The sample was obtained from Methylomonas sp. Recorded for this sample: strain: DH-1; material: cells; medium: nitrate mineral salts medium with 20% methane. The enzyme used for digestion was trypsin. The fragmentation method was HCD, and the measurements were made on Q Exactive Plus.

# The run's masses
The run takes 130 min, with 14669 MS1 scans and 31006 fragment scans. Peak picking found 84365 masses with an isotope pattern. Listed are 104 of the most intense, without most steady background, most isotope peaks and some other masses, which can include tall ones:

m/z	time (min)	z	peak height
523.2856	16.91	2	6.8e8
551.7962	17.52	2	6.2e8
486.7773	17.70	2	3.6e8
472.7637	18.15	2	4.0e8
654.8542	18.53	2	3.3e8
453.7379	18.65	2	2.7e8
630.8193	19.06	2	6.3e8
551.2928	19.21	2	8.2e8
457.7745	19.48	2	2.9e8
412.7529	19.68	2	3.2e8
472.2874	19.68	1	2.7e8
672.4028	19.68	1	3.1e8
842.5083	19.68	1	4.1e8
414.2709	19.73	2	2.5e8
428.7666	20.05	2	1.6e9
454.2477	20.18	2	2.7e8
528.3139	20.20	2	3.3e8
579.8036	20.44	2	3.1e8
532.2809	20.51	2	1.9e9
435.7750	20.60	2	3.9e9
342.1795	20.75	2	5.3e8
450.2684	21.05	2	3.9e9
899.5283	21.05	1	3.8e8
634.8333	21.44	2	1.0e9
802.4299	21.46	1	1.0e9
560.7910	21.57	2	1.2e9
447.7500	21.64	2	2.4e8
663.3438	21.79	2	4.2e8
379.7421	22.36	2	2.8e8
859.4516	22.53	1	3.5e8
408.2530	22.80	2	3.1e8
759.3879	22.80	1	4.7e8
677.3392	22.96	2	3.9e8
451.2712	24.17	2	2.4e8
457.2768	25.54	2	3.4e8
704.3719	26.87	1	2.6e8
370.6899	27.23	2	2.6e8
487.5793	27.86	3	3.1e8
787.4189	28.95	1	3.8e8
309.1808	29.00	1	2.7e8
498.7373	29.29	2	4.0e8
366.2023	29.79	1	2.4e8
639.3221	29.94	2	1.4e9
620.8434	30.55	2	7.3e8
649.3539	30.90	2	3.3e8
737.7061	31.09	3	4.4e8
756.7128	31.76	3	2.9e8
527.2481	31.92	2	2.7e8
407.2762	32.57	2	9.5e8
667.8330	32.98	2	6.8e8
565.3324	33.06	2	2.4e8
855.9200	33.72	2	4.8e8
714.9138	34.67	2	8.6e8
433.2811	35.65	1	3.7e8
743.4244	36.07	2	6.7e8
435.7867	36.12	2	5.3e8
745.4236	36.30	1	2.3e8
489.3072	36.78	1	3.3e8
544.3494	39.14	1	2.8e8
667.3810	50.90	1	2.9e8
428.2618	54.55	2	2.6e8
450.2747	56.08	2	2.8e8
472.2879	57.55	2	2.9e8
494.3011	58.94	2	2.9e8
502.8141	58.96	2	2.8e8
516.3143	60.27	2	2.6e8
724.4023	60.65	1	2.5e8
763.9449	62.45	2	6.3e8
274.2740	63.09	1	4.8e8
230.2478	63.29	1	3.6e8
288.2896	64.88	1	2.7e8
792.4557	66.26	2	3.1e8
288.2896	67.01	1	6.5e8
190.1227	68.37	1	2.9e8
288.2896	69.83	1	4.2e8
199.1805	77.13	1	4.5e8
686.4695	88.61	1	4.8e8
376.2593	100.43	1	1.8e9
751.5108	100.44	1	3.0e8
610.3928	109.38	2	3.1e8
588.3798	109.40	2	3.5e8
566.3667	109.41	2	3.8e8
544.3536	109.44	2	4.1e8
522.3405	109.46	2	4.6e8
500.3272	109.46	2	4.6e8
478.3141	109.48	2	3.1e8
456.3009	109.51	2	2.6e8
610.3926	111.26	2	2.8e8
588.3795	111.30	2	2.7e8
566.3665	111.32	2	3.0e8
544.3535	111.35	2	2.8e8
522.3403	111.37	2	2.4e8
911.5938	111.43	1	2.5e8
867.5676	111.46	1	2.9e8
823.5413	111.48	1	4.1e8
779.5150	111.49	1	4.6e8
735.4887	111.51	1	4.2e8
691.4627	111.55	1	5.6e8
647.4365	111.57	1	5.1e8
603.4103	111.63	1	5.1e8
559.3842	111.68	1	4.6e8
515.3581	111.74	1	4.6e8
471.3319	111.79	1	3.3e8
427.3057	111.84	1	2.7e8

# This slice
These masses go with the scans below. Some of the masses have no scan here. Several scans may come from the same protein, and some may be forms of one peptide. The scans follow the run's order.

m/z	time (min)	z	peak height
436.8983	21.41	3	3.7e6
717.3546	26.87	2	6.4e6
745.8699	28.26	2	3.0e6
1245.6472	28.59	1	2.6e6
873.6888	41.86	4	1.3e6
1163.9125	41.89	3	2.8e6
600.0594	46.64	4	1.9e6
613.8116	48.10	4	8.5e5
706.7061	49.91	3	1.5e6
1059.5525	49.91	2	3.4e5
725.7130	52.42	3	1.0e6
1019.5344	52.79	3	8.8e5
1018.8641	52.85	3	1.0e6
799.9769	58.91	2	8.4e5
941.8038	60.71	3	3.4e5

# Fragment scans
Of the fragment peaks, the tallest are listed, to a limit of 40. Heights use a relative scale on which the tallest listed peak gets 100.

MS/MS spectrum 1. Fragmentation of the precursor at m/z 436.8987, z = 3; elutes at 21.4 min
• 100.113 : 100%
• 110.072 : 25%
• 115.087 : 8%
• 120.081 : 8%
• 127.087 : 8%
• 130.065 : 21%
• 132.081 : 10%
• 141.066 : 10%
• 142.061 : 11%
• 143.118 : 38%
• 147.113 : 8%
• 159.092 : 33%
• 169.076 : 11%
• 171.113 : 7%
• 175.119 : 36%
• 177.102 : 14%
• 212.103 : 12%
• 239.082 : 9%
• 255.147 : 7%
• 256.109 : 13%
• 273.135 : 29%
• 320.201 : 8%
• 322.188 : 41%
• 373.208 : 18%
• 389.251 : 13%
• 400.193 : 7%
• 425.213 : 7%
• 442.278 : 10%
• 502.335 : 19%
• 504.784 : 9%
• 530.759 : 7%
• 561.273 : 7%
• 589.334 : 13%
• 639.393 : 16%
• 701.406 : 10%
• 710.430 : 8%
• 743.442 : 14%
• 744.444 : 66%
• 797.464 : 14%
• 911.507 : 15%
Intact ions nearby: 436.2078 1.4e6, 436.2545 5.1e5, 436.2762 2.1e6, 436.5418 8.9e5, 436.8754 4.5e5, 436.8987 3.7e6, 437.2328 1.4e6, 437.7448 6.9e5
Ranked matches:
1) NWPNSAHITLR 99%
Source protein: Phosphate starvation-inducible protein PhoH (A1356_13890, A0A177P7G4, Methylomonas koyamae)
Fragment matches:
• 100.113 : 100% "unknown"
• 110.072 : 25% "imm H"
• 115.087 : 8% "unknown"
• 120.081 : 8% "unknown"
• 127.087 : 8% "unknown"
• 130.065 : 21% "unknown"
• 132.081 : 10% "unknown"
• 141.066 : 10% "unknown"
• 142.061 : 11% "unknown"
• 143.118 : 38% "unknown"
• 147.113 : 8% "unknown"
• 159.092 : 33% "imm W"
• 169.076 : 11% "unknown"
• 171.113 : 7% "unknown"
• 175.119 : 36% "y1"
• 177.102 : 14% "unknown"
• 212.103 : 12% "unknown"
• 239.082 : 9% "unknown"
• 255.147 : 7% "unknown"
• 256.109 : 13% "unknown"
• 273.135 : 29% "a2"
• 320.201 : 8% "y5++"
• 322.188 : 41% "AHI internal"
• 373.208 : 18% "unknown"
• 389.251 : 13% "y3"
• 400.193 : 7% "unknown"
• 425.213 : 7% "unknown"
• 442.278 : 10% "unknown"
• 502.335 : 19% "y4"
• 504.784 : 9% "y9++"
• 530.759 : 7% "unknown"
• 561.273 : 7% "unknown"
• 589.334 : 13% "unknown"
• 639.393 : 16% "y5"
• 701.406 : 10% "unknown"
• 710.430 : 8% "y6"
• 743.442 : 14% "unknown"
• 744.444 : 66% "unknown"
• 797.464 : 14% "y7"
• 911.507 : 15% "y8"

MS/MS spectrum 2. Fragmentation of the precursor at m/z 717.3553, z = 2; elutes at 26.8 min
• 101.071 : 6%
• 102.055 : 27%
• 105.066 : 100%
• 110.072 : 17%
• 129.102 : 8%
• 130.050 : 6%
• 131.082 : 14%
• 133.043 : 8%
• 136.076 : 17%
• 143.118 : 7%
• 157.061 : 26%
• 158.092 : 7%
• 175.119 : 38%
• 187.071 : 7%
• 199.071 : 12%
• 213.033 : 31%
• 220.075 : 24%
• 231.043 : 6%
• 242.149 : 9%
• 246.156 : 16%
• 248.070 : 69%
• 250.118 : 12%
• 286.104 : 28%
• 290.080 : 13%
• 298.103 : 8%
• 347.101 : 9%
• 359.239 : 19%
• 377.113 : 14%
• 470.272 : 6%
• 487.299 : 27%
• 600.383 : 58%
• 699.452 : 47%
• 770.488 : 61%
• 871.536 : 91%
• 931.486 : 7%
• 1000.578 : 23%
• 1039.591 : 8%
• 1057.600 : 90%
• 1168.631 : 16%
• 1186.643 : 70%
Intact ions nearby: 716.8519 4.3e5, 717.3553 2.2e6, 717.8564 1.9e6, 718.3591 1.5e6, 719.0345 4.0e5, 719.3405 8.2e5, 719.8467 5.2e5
Ranked matches:
1) SC[Carbamidomethyl]EGETAVLQLAR 99%
Source protein: Phosphate starvation-inducible protein PhoH (A1356_13890, A0A177P7G4, Methylomonas koyamae)
Fragment matches:
• 101.071 : 6% "imm Q"
• 102.055 : 27% "imm E"
• 105.066 : 100% "unknown"
• 110.072 : 17% "unknown"
• 129.102 : 8% "unknown"
• 130.050 : 6% "unknown"
• 131.082 : 14% "unknown"
• 133.043 : 8% "imm C(cam)"
• 136.076 : 17% "unknown"
• 143.118 : 7% "unknown"
• 157.061 : 26% "unknown"
• 158.092 : 7% "y1-NH3"
• 175.119 : 38% "y1"
• 187.071 : 7% "EG internal"
• 199.071 : 12% "unknown"
• 213.033 : 31% "unknown"
• 220.075 : 24% "a2"
• 231.043 : 6% "unknown"
• 242.149 : 9% "LQ internal"
• 246.156 : 16% "y2"
• 248.070 : 69% "b2"
• 250.118 : 12% "unknown"
• 286.104 : 28% "unknown"
• 290.080 : 13% "C[Carbamidomethyl]E internal"
• 298.103 : 8% "unknown"
• 347.101 : 9% "C[Carbamidomethyl]EG internal"
• 359.239 : 19% "y3"
• 377.113 : 14% "b3"
• 470.272 : 6% "y4-NH3"
• 487.299 : 27% "y4"
• 600.383 : 58% "y5"
• 699.452 : 47% "y6"
• 770.488 : 61% "y7"
• 871.536 : 91% "y8"
• 931.486 : 7% "unknown"
• 1000.578 : 23% "y9"
• 1039.591 : 8% "y10-H2O"
• 1057.600 : 90% "y10"
• 1168.631 : 16% "y11-H2O"
• 1186.643 : 70% "y11"

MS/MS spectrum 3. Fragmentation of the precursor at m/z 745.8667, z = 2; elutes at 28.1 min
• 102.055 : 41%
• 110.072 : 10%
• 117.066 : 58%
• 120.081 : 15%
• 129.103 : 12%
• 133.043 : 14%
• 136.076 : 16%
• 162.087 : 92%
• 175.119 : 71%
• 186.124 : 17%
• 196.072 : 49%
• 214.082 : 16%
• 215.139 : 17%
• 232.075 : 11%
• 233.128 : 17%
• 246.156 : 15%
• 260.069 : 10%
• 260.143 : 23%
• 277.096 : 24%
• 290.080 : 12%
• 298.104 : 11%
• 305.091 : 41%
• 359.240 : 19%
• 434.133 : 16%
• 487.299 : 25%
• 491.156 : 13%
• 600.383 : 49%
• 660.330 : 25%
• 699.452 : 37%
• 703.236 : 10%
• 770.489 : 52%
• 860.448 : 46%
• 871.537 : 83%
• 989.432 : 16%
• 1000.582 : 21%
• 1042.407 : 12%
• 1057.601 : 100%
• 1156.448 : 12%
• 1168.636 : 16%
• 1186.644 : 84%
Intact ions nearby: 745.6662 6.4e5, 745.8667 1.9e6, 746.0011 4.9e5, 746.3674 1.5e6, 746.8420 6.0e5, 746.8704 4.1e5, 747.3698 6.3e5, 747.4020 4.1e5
Against scan 2, this peptide measures about 57.02 Da heavier. The peaks in common include scan 2's y4, y5, y6, y7, y8, y9, y10 and y11. Moved by the same mass: that scan's b2 to 305.091, b3 to 434.133.
Ranked matches:
1) [Carbamidomethyl]-SC[Carbamidomethyl]EGETAVLQLAR 85%
Source protein: Phosphate starvation-inducible protein PhoH (A1356_13890, A0A177P7G4, Methylomonas koyamae)
Fragment matches:
• 102.055 : 41% "imm E"
• 110.072 : 10% "unknown"
• 117.066 : 58% "a1"
• 120.081 : 15% "unknown"
• 129.103 : 12% "unknown"
• 133.043 : 14% "imm C(cam)"
• 136.076 : 16% "unknown"
• 162.087 : 92% "unknown"
• 175.119 : 71% "y1"
• 186.124 : 17% "unknown"
• 196.072 : 49% "unknown"
• 214.082 : 16% "unknown"
• 215.139 : 17% "unknown"
• 232.075 : 11% "unknown"
• 233.128 : 17% "unknown"
• 246.156 : 15% "y2"
• 260.069 : 10% "unknown"
• 260.143 : 23% "unknown"
• 277.096 : 24% "a2"
• 290.080 : 12% "C[Carbamidomethyl]E internal"
• 298.104 : 11% "unknown"
• 305.091 : 41% "b2"
• 359.240 : 19% "y3"
• 434.133 : 16% "b3"
• 487.299 : 25% "y4"
• 491.156 : 13% "b4"
• 600.383 : 49% "y5"
• 660.330 : 25% "unknown"
• 699.452 : 37% "y6"
• 703.236 : 10% "b6-H2O"
• 770.489 : 52% "y7"
• 860.448 : 46% "unknown"
• 871.537 : 83% "y8"
• 989.432 : 16% "unknown"
• 1000.582 : 21% "y9"
• 1042.407 : 12% "unknown"
• 1057.601 : 100% "y10"
• 1156.448 : 12% "unknown"
• 1168.636 : 16% "y11-H2O"
• 1186.644 : 84% "y11"

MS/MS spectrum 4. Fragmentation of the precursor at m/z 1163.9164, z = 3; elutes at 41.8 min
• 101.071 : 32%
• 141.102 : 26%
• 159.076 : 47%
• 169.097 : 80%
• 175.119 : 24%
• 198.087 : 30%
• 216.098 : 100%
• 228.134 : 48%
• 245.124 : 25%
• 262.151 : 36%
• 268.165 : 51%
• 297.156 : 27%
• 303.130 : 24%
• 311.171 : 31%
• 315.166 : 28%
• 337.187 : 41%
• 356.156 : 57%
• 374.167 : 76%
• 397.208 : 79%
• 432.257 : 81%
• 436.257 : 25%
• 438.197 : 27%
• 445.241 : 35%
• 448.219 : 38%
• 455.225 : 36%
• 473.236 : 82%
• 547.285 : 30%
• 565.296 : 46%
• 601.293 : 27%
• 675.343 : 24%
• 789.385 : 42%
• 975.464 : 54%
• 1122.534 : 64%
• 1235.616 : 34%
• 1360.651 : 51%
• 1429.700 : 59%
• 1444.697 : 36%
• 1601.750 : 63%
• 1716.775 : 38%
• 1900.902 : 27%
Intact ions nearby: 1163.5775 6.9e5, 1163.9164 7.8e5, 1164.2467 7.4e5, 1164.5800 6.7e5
Ranked matches:
1) ASSQVQPAPAVEPVNLAIDGDGHLFWNQDAVSR via the M+1 peak 98%
Source protein: Biopolymer transporter ExbD (A1356_06805, A0A177NAB8, Methylomonas koyamae)
Fragment matches:
• 101.071 : 32% "imm Q"
• 141.102 : 26% "PA-CO internal"
• 159.076 : 47% "b2"
• 169.097 : 80% "PA internal"
• 175.119 : 24% "y1"
• 198.087 : 30% "SQ-H2O internal"
• 216.098 : 100% "SQ internal"
• 228.134 : 48% "QV internal"
• 245.124 : 25% "y2-NH3"
• 262.151 : 36% "y2"
• 268.165 : 51% "PAV internal"
• 297.156 : 27% "QPA internal"
• 303.130 : 24% "SSQ internal"
• 311.171 : 31% "PVN internal"
• 315.166 : 28% "SQV internal"
• 337.187 : 41% "PAPA internal"
• 356.156 : 57% "b4-H2O"
• 374.167 : 76% "b4"
• 397.208 : 79% "PAVE internal"
• 432.257 : 81% "y4"
• 436.257 : 25% "PAPAV internal"
• 438.197 : 27% "unknown"
• 445.241 : 35% "a5"
• 448.219 : 38% "unknown"
• 455.225 : 36% "b5-H2O"
• 473.236 : 82% "b5"
• 547.285 : 30% "y5"
• 565.296 : 46% "PAPAVE internal"
• 601.293 : 27% "b6"
• 675.343 : 24% "y6"
• 789.385 : 42% "y7"
• 975.464 : 54% "y8"
• 1122.534 : 64% "y9"
• 1235.616 : 34% "y10"
• 1360.651 : 51% "unknown"
• 1429.700 : 59% "y12"
• 1444.697 : 36% "unknown"
• 1601.750 : 63% "y14"
• 1716.775 : 38% "y15"
• 1900.902 : 27% "y17"

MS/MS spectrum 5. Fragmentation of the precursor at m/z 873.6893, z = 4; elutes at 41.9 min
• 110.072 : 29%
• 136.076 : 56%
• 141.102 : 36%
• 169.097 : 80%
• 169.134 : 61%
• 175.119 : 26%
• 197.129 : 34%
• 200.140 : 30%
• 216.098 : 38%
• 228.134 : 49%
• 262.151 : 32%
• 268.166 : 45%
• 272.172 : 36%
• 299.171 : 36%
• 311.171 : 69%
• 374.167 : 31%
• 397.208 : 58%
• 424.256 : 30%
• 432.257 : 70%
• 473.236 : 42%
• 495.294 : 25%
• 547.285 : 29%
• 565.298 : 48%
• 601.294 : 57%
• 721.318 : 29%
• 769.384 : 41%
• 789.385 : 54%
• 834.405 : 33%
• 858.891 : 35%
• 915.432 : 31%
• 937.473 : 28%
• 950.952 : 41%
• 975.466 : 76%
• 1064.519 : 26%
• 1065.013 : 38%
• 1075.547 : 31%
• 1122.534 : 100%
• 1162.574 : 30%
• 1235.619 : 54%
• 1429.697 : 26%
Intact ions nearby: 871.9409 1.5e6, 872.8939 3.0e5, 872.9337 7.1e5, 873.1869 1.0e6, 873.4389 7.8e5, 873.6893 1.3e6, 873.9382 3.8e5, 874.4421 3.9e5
Ranked matches:
1) ASSQVQPAPAVEPVNLAIDGDGHLFWNQDAVSR via the M+3 peak 99%
Source protein: Biopolymer transporter ExbD (A1356_06805, A0A177NAB8, Methylomonas koyamae)
Fragment matches:
• 110.072 : 29% "imm H"
• 136.076 : 56% "unknown"
• 141.102 : 36% "PA-CO internal"
• 169.097 : 80% "PA internal"
• 169.134 : 61% "PV-CO internal"
• 175.119 : 26% "y1"
• 197.129 : 34% "PV internal"
• 200.140 : 30% "QV-CO internal"
• 216.098 : 38% "SQ internal"
• 228.134 : 49% "QV internal"
• 262.151 : 32% "y2"
• 268.166 : 45% "PAV internal"
• 272.172 : 36% "unknown"
• 299.171 : 36% "NLA internal"
• 311.171 : 69% "PVN internal"
• 374.167 : 31% "b4"
• 397.208 : 58% "PAVE internal"
• 424.256 : 30% "PVNL internal"
• 432.257 : 70% "y4"
• 473.236 : 42% "b5"
• 495.294 : 25% "PVNLA internal"
• 547.285 : 29% "y5"
• 565.298 : 48% "PAPAVE internal"
• 601.294 : 57% "b6"
• 721.318 : 29% "unknown"
• 769.384 : 41% "b8"
• 789.385 : 54% "y7"
• 834.405 : 33% "unknown"
• 858.891 : 35% "y15++"
• 915.432 : 31% "y16++"
• 937.473 : 28% "b10"
• 950.952 : 41% "y17++"
• 975.466 : 76% "y8"
• 1064.519 : 26% "y19++"
• 1065.013 : 38% "y19++ iso1"
• 1075.547 : 31% "unknown"
• 1122.534 : 100% "y9"
• 1162.574 : 30% "y21++"
• 1235.619 : 54% "y10"
• 1429.697 : 26% "y12"

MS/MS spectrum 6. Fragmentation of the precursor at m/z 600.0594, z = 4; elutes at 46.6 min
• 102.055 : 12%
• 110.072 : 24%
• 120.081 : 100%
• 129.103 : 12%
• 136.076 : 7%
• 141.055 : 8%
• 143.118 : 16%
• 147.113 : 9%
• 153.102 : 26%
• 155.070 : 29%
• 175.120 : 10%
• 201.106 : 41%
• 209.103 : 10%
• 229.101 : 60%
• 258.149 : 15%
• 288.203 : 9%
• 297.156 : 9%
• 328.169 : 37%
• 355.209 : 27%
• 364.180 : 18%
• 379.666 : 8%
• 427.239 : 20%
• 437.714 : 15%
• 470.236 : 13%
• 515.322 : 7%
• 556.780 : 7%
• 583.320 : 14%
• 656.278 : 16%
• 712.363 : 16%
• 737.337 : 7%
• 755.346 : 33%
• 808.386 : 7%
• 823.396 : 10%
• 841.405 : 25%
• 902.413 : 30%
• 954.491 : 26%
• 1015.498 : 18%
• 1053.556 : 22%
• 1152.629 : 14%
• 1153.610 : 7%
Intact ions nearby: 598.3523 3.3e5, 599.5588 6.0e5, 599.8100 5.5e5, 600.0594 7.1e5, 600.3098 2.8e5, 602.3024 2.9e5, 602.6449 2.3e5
Ranked matches:
1) FQEHNVFIPMVVLEELDHAK via the M+2 peak 99%
Source protein: Phosphate starvation-inducible protein PhoH (A1356_13890, A0A177P7G4, Methylomonas koyamae)
Fragment matches:
• 102.055 : 12% "imm E"
• 110.072 : 24% "imm H"
• 120.081 : 100% "imm F"
• 129.103 : 12% "y1-H2O"
• 136.076 : 7% "unknown"
• 141.055 : 8% "unknown"
• 143.118 : 16% "unknown"
• 147.113 : 9% "y1"
• 153.102 : 26% "unknown"
• 155.070 : 29% "unknown"
• 175.120 : 10% "unknown"
• 201.106 : 41% "PM-CO internal"
• 209.103 : 10% "HA internal"
• 229.101 : 60% "PM internal"
• 258.149 : 15% "unknown"
• 288.203 : 9% "unknown"
• 297.156 : 9% "unknown"
• 328.169 : 37% "PMV internal"
• 355.209 : 27% "y3"
• 364.180 : 18% "unknown"
• 379.666 : 8% "unknown"
• 427.239 : 20% "PMVV internal"
• 437.714 : 15% "unknown"
• 470.236 : 13% "y4"
• 515.322 : 7% "unknown"
• 556.780 : 7% "b9++"
• 583.320 : 14% "y5"
• 656.278 : 16% "b5"
• 712.363 : 16% "y6"
• 737.337 : 7% "b6-H2O"
• 755.346 : 33% "b6"
• 808.386 : 7% "unknown"
• 823.396 : 10% "y7-H2O"
• 841.405 : 25% "y7"
• 902.413 : 30% "b7"
• 954.491 : 26% "y8"
• 1015.498 : 18% "b8"
• 1053.556 : 22% "y9"
• 1152.629 : 14% "y10"
• 1153.610 : 7% "unknown"

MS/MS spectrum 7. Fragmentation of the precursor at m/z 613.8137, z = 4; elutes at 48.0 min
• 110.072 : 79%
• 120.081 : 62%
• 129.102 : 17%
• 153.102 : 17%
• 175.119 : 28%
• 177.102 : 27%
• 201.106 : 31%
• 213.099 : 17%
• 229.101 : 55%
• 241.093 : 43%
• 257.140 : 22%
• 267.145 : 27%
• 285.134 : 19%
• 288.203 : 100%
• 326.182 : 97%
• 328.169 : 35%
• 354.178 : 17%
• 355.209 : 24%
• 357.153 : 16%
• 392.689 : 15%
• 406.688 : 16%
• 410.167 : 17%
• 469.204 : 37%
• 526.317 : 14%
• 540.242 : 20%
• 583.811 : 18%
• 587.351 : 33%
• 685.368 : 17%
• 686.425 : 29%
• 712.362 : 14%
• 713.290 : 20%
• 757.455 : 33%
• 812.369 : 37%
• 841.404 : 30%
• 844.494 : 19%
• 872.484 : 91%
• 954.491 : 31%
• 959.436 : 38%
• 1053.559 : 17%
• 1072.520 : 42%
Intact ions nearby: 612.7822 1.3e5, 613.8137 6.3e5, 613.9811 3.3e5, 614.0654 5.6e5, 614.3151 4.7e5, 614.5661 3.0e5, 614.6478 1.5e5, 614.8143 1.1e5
Ranked matches:
1) [Carbamidomethyl]-FQEHNVFIPMVVLEELDHAK 25%
2) FQEH[Carbamidomethyl]NVFIPMVVLEELDHAK 10%
Source protein: Phosphate starvation-inducible protein PhoH (A1356_13890, A0A177P7G4, Methylomonas koyamae), if the peptide is right
Fragment matches for the first candidate:
• 110.072 : 79% "imm H"
• 120.081 : 62% "imm F"
• 129.102 : 17% "y1-H2O"
• 153.102 : 17% "unknown"
• 175.119 : 28% "unknown"
• 177.102 : 27% "a1"
• 201.106 : 31% "unknown"
• 213.099 : 17% "unknown"
• 229.101 : 55% "unknown"
• 241.093 : 43% "unknown"
• 257.140 : 22% "unknown"
• 267.145 : 27% "unknown"
• 285.134 : 19% "unknown"
• 288.203 : 100% "unknown"
• 326.182 : 97% "unknown"
• 328.169 : 35% "PMV internal"
• 354.178 : 17% "unknown"
• 355.209 : 24% "y3"
• 357.153 : 16% "b5++"
• 392.689 : 15% "unknown"
• 406.688 : 16% "b6++"
• 410.167 : 17% "unknown"
• 469.204 : 37% "unknown"
• 526.317 : 14% "unknown"
• 540.242 : 20% "unknown"
• 583.811 : 18% "unknown"
• 587.351 : 33% "unknown"
• 685.368 : 17% "unknown"
• 686.425 : 29% "unknown"
• 712.362 : 14% "y6"
• 713.290 : 20% "unknown"
• 757.455 : 33% "unknown"
• 812.369 : 37% "b6"
• 841.404 : 30% "y7"
• 844.494 : 19% "unknown"
• 872.484 : 91% "unknown"
• 954.491 : 31% "y8"
• 959.436 : 38% "b7"
• 1053.559 : 17% "y9"
• 1072.520 : 42% "b8"

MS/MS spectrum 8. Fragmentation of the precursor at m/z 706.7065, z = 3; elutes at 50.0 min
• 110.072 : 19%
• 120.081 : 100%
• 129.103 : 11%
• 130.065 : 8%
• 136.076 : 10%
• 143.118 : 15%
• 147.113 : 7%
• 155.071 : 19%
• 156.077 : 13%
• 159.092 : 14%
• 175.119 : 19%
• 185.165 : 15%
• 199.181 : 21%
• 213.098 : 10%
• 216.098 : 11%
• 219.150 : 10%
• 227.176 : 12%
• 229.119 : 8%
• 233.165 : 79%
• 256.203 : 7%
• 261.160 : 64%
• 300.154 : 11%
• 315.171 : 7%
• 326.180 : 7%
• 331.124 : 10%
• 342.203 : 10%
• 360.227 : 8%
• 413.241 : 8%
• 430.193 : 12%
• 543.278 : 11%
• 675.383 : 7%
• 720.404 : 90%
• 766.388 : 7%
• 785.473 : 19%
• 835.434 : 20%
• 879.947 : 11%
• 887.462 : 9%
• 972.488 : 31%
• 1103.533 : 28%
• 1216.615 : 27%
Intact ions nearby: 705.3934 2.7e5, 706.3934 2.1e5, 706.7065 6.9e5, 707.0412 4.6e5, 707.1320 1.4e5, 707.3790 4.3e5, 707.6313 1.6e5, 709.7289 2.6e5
Ranked matches:
1) LFVLDTNVLMHDPTSIFR 90%
Source protein: Phosphate starvation-inducible protein PhoH (A1356_13890, A0A177P7G4, Methylomonas koyamae)
Fragment matches:
• 110.072 : 19% "imm H"
• 120.081 : 100% "imm F"
• 129.103 : 11% "unknown"
• 130.065 : 8% "unknown"
• 136.076 : 10% "unknown"
• 143.118 : 15% "unknown"
• 147.113 : 7% "unknown"
• 155.071 : 19% "unknown"
• 156.077 : 13% "unknown"
• 159.092 : 14% "unknown"
• 175.119 : 19% "y1"
• 185.165 : 15% "unknown"
• 199.181 : 21% "unknown"
• 213.098 : 10% "unknown"
• 216.098 : 11% "TN internal"
• 219.150 : 10% "unknown"
• 227.176 : 12% "unknown"
• 229.119 : 8% "LD internal"
• 233.165 : 79% "a2"
• 256.203 : 7% "unknown"
• 261.160 : 64% "b2"
• 300.154 : 11% "unknown"
• 315.171 : 7% "unknown"
• 326.180 : 7% "unknown"
• 331.124 : 10% "DTN internal"
• 342.203 : 10% "unknown"
• 360.227 : 8% "b3"
• 413.241 : 8% "unknown"
• 430.193 : 12% "DTNV internal"
• 543.278 : 11% "unknown"
• 675.383 : 7% "unknown"
• 720.404 : 90% "y6"
• 766.388 : 7% "unknown"
• 785.473 : 19% "unknown"
• 835.434 : 20% "y7"
• 879.947 : 11% "y15++"
• 887.462 : 9% "unknown"
• 972.488 : 31% "y8"
• 1103.533 : 28% "y9"
• 1216.615 : 27% "y10"

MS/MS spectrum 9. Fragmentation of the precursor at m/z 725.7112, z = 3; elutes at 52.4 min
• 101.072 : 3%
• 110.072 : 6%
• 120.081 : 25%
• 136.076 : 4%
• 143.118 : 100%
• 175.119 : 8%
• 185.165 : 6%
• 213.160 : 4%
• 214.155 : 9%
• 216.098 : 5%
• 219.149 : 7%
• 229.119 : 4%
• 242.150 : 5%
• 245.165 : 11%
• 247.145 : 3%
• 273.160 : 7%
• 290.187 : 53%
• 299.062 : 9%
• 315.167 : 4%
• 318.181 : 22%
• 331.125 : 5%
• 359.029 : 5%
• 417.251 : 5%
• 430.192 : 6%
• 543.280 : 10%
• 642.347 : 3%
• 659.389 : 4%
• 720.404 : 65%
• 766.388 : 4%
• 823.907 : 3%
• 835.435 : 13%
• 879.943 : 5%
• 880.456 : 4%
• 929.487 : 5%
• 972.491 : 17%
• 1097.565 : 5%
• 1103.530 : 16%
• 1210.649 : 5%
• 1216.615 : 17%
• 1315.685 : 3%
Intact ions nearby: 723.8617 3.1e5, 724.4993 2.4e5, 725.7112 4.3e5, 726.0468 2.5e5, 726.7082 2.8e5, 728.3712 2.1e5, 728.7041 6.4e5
Against scan 8, this peptide measures about 57.01 Da heavier. The peaks in common include scan 8's y1, y6, y7, y8, y9, y10 and y15++. Moved by the same mass: that scan's b2 to 318.181, b3 to 417.251.
Ranked matches:
1) [Carbamidomethyl]-LFVLDTNVLMHDPTSIFR 70%
Source protein: Phosphate starvation-inducible protein PhoH (A1356_13890, A0A177P7G4, Methylomonas koyamae), if the peptide is right
Fragment matches:
• 101.072 : 3% "unknown"
• 110.072 : 6% "imm H"
• 120.081 : 25% "imm F"
• 136.076 : 4% "unknown"
• 143.118 : 100% "a1"
• 175.119 : 8% "y1"
• 185.165 : 6% "VL-CO internal"
• 213.160 : 4% "VL internal"
• 214.155 : 9% "unknown"
• 216.098 : 5% "TN internal"
• 219.149 : 7% "FV-CO internal"
• 229.119 : 4% "LD internal"
• 242.150 : 5% "unknown"
• 245.165 : 11% "unknown"
• 247.145 : 3% "FV internal"
• 273.160 : 7% "unknown"
• 290.187 : 53% "a2"
• 299.062 : 9% "unknown"
• 315.167 : 4% "TNV internal"
• 318.181 : 22% "b2"
• 331.125 : 5% "DTN internal"
• 359.029 : 5% "unknown"
• 417.251 : 5% "b3"
• 430.192 : 6% "DTNV internal"
• 543.280 : 10% "unknown"
• 642.347 : 3% "unknown"
• 659.389 : 4% "unknown"
• 720.404 : 65% "y6"
• 766.388 : 4% "unknown"
• 823.907 : 3% "unknown"
• 835.435 : 13% "y7"
• 879.943 : 5% "y15++"
• 880.456 : 4% "unknown"
• 929.487 : 5% "y16++"
• 972.491 : 17% "y8"
• 1097.565 : 5% "unknown"
• 1103.530 : 16% "y9"
• 1210.649 : 5% "unknown"
• 1216.615 : 17% "y10"
• 1315.685 : 3% "y11"

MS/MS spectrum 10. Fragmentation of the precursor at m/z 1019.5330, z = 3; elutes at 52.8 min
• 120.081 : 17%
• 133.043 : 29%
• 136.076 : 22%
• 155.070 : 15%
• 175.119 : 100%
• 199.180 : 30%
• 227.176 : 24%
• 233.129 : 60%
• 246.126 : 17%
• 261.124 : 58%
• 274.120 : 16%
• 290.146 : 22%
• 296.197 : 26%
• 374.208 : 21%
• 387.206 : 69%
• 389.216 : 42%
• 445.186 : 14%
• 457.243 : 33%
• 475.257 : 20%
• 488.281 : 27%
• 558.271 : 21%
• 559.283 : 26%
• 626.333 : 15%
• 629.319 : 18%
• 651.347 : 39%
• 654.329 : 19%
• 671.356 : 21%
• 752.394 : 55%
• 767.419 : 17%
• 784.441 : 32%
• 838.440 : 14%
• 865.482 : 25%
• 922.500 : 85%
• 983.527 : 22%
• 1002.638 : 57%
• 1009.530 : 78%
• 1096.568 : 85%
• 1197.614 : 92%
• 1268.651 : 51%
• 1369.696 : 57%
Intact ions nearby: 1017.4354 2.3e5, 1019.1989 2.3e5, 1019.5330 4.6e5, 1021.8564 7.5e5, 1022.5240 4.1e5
Ranked matches:
1) IIC[Carbamidomethyl]IGNLAQIDTPYLTATSSGLTYVVDR via the M+2 peak 99%
Source protein: Phosphate starvation-inducible protein PhoH (A1356_13890, A0A177P7G4, Methylomonas koyamae)
Fragment matches:
• 120.081 : 17% "unknown"
• 133.043 : 29% "imm C(cam)"
• 136.076 : 22% "imm Y"
• 155.070 : 15% "unknown"
• 175.119 : 100% "y1"
• 199.180 : 30% "a2"
• 227.176 : 24% "b2"
• 233.129 : 60% "PY-CO internal"
• 246.126 : 17% "IC[Carbamidomethyl]-CO internal"
• 261.124 : 58% "PY internal"
• 274.120 : 16% "IC[Carbamidomethyl] internal"
• 290.146 : 22% "y2"
• 296.197 : 26% "unknown"
• 374.208 : 21% "PYL internal"
• 387.206 : 69% "b3"
• 389.216 : 42% "y3"
• 445.186 : 14% "C[Carbamidomethyl]IGN internal"
• 457.243 : 33% "unknown"
• 475.257 : 20% "TPYL internal"
• 488.281 : 27% "y4"
• 558.271 : 21% "unknown"
• 559.283 : 26% "unknown"
• 626.333 : 15% "unknown"
• 629.319 : 18% "unknown"
• 651.347 : 39% "y5"
• 654.329 : 19% "b6-NH3"
• 671.356 : 21% "b6"
• 752.394 : 55% "y6"
• 767.419 : 17% "b7-NH3"
• 784.441 : 32% "b7"
• 838.440 : 14% "unknown"
• 865.482 : 25% "y7"
• 922.500 : 85% "y8"
• 983.527 : 22% "b9"
• 1002.638 : 57% "unknown"
• 1009.530 : 78% "y9"
• 1096.568 : 85% "y10"
• 1197.614 : 92% "y11"
• 1268.651 : 51% "y12"
• 1369.696 : 57% "y13"

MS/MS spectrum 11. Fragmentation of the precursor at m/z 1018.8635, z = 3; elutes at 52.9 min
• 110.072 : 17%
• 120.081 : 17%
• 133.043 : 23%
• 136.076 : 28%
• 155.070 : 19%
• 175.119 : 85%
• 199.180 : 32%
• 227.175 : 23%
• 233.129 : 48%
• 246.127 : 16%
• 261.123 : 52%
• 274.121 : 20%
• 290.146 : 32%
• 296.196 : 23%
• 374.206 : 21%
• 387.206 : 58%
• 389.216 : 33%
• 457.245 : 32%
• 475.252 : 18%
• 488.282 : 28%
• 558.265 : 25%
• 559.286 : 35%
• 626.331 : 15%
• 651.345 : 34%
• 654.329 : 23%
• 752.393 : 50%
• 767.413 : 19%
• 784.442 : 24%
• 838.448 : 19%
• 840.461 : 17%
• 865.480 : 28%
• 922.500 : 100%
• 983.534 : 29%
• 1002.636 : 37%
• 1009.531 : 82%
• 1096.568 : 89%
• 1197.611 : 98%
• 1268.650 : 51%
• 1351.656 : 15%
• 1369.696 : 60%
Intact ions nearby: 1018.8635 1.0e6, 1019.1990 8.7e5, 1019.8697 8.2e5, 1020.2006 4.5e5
Ranked matches:
1) IIC[Carbamidomethyl]IGNLAQIDTPYLTATSSGLTYVVDR 99%
Source protein: Phosphate starvation-inducible protein PhoH (A1356_13890, A0A177P7G4, Methylomonas koyamae)
Fragment matches:
• 110.072 : 17% "unknown"
• 120.081 : 17% "unknown"
• 133.043 : 23% "imm C(cam)"
• 136.076 : 28% "imm Y"
• 155.070 : 19% "unknown"
• 175.119 : 85% "y1"
• 199.180 : 32% "a2"
• 227.175 : 23% "b2"
• 233.129 : 48% "PY-CO internal"
• 246.127 : 16% "IC[Carbamidomethyl]-CO internal"
• 261.123 : 52% "PY internal"
• 274.121 : 20% "IC[Carbamidomethyl] internal"
• 290.146 : 32% "y2"
• 296.196 : 23% "unknown"
• 374.206 : 21% "PYL internal"
• 387.206 : 58% "b3"
• 389.216 : 33% "y3"
• 457.245 : 32% "unknown"
• 475.252 : 18% "TPYL internal"
• 488.282 : 28% "y4"
• 558.265 : 25% "unknown"
• 559.286 : 35% "unknown"
• 626.331 : 15% "unknown"
• 651.345 : 34% "y5"
• 654.329 : 23% "b6-NH3"
• 752.393 : 50% "y6"
• 767.413 : 19% "b7-NH3"
• 784.442 : 24% "b7"
• 838.448 : 19% "b8-NH3"
• 840.461 : 17% "unknown"
• 865.480 : 28% "y7"
• 922.500 : 100% "y8"
• 983.534 : 29% "b9"
• 1002.636 : 37% "unknown"
• 1009.531 : 82% "y9"
• 1096.568 : 89% "y10"
• 1197.611 : 98% "y11"
• 1268.650 : 51% "y12"
• 1351.656 : 15% "unknown"
• 1369.696 : 60% "y13"

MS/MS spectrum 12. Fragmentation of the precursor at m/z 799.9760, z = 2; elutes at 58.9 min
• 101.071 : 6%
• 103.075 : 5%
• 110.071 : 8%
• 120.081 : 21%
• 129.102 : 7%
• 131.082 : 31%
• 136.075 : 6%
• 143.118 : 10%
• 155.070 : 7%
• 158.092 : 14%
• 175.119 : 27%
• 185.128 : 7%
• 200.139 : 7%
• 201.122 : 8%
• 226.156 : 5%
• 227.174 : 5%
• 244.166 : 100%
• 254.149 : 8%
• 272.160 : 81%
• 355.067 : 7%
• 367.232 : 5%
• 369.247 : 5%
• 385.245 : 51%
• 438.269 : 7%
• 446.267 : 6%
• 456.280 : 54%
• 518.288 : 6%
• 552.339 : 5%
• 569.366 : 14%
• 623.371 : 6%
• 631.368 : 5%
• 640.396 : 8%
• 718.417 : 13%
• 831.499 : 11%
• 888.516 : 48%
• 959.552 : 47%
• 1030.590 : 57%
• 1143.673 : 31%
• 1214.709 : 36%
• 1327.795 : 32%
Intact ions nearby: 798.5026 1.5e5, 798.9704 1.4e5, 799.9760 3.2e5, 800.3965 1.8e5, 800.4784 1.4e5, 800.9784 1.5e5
Ranked matches:
1) [Carbamidomethyl]-TLLALAAGLSLTLER 50%
Source protein: Phosphate starvation-inducible protein PhoH (A1356_13890, A0A177P7G4, Methylomonas koyamae), if the peptide is right
Fragment matches:
• 101.071 : 6% "unknown"
• 103.075 : 5% "unknown"
• 110.071 : 8% "unknown"
• 120.081 : 21% "unknown"
• 129.102 : 7% "unknown"
• 131.082 : 31% "a1"
• 136.075 : 6% "unknown"
• 143.118 : 10% "unknown"
• 155.070 : 7% "unknown"
• 158.092 : 14% "y1-NH3"
• 175.119 : 27% "y1"
• 185.128 : 7% "LA internal"
• 200.139 : 7% "unknown"
• 201.122 : 8% "LS internal"
• 226.156 : 5% "unknown"
• 227.174 : 5% "LL internal"
• 244.166 : 100% "a2"
• 254.149 : 8% "b2-H2O"
• 272.160 : 81% "b2"
• 355.067 : 7% "unknown"
• 367.232 : 5% "b3-H2O"
• 369.247 : 5% "LALA internal"
• 385.245 : 51% "b3"
• 438.269 : 7% "b4-H2O"
• 446.267 : 6% "unknown"
• 456.280 : 54% "b4"
• 518.288 : 6% "y4"
• 552.339 : 5% "unknown"
• 569.366 : 14% "b5"
• 623.371 : 6% "unknown"
• 631.368 : 5% "unknown"
• 640.396 : 8% "unknown"
• 718.417 : 13% "unknown"
• 831.499 : 11% "y7"
• 888.516 : 48% "y8"
• 959.552 : 47% "y9"
• 1030.590 : 57% "y10"
• 1143.673 : 31% "y11"
• 1214.709 : 36% "y12"
• 1327.795 : 32% "y13"

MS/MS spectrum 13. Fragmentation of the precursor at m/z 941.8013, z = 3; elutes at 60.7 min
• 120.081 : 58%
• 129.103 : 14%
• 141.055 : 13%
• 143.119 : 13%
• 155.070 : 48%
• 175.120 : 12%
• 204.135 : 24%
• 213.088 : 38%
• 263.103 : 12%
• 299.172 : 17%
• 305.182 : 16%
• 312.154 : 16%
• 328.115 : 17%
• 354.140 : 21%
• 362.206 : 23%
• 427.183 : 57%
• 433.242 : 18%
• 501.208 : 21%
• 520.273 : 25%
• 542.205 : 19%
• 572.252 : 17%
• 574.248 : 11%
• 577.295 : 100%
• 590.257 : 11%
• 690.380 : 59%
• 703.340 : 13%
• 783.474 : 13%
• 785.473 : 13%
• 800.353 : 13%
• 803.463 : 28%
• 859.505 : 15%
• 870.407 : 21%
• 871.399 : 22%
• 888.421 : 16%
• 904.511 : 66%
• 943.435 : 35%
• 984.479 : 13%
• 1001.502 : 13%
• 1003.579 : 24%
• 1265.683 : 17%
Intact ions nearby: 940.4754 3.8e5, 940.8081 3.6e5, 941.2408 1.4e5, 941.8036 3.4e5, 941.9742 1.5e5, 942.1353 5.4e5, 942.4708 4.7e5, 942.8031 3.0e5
Ranked matches:
1) EQNFALNALMDPDVDFVTLIGSAGTGK 99%
Source protein: Phosphate starvation-inducible protein PhoH (A1356_13890, A0A177P7G4, Methylomonas koyamae)
Fragment matches:
• 120.081 : 58% "imm F"
• 129.103 : 14% "y1-H2O"
• 141.055 : 13% "unknown"
• 143.119 : 13% "unknown"
• 155.070 : 48% "unknown"
• 175.120 : 12% "unknown"
• 204.135 : 24% "y2"
• 213.088 : 38% "DP internal"
• 263.103 : 12% "DF internal"
• 299.172 : 17% "ALN internal"
• 305.182 : 16% "y3"
• 312.154 : 16% "PDV internal"
• 328.115 : 17% "DPD internal"
• 354.140 : 21% "b3-H2O"
• 362.206 : 23% "y4"
• 427.183 : 57% "DPDV internal"
• 433.242 : 18% "y5"
• 501.208 : 21% "b4-H2O"
• 520.273 : 25% "y6"
• 542.205 : 19% "unknown"
• 572.252 : 17% "b5-H2O"
• 574.248 : 11% "PDVDF internal"
• 577.295 : 100% "y7"
• 590.257 : 11% "b5"
• 690.380 : 59% "y8"
• 703.340 : 13% "b6"
• 783.474 : 13% "unknown"
• 785.473 : 13% "unknown"
• 800.353 : 13% "b7-NH3"
• 803.463 : 28% "y9"
• 859.505 : 15% "unknown"
• 870.407 : 21% "b8-H2O"
• 871.399 : 22% "b8-NH3"
• 888.421 : 16% "b8"
• 904.511 : 66% "y10"
• 943.435 : 35% "unknown"
• 984.479 : 13% "b9-NH3"
• 1001.502 : 13% "b9"
• 1003.579 : 24% "y11"
• 1265.683 : 17% "y13"

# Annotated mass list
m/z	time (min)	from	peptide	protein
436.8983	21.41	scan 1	NWPNSAHITLR	Phosphate starvation-inducible protein PhoH (A0A177P7G4)
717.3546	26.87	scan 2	SC[Carbamidomethyl]EGETAVLQLAR	Phosphate starvation-inducible protein PhoH (A0A177P7G4)
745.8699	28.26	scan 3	[Carbamidomethyl]-SC[Carbamidomethyl]EGETAVLQLAR	Phosphate starvation-inducible protein PhoH (A0A177P7G4)
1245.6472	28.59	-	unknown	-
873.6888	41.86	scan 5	ASSQVQPAPAVEPVNLAIDGDGHLFWNQDAVSR via the M+3 peak	Biopolymer transporter ExbD (A0A177NAB8)
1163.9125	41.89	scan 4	ASSQVQPAPAVEPVNLAIDGDGHLFWNQDAVSR via the M+1 peak	Biopolymer transporter ExbD (A0A177NAB8)
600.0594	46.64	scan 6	FQEHNVFIPMVVLEELDHAK via the M+2 peak	Phosphate starvation-inducible protein PhoH (A0A177P7G4)
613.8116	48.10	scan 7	[Carbamidomethyl]-FQEHNVFIPMVVLEELDHAK (only a guess)	Phosphate starvation-inducible protein PhoH (A0A177P7G4), if the peptide is right
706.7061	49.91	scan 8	LFVLDTNVLMHDPTSIFR	Phosphate starvation-inducible protein PhoH (A0A177P7G4)
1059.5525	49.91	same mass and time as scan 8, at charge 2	LFVLDTNVLMHDPTSIFR	Phosphate starvation-inducible protein PhoH (A0A177P7G4)
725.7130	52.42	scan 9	[Carbamidomethyl]-LFVLDTNVLMHDPTSIFR (uncertain)	Phosphate starvation-inducible protein PhoH (A0A177P7G4), if the peptide is right
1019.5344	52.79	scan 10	IIC[Carbamidomethyl]IGNLAQIDTPYLTATSSGLTYVVDR via the M+2 peak	Phosphate starvation-inducible protein PhoH (A0A177P7G4)
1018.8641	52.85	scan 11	IIC[Carbamidomethyl]IGNLAQIDTPYLTATSSGLTYVVDR	Phosphate starvation-inducible protein PhoH (A0A177P7G4)
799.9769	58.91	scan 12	[Carbamidomethyl]-TLLALAAGLSLTLER (uncertain)	Phosphate starvation-inducible protein PhoH (A0A177P7G4), if the peptide is right
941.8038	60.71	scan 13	EQNFALNALMDPDVDFVTLIGSAGTGK	Phosphate starvation-inducible protein PhoH (A0A177P7G4)

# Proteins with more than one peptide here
- Scans 1, 2, 3, 6, 8, 10, 11 and 13: 6 peptides of Phosphate starvation-inducible protein PhoH (A1356_13890, A0A177P7G4, Methylomonas koyamae). These scans cover residues 10-47, 234-246, 264-290, 415-442 and 445-455 of its 470 residues. Scans 7, 9 and 12 may belong here too.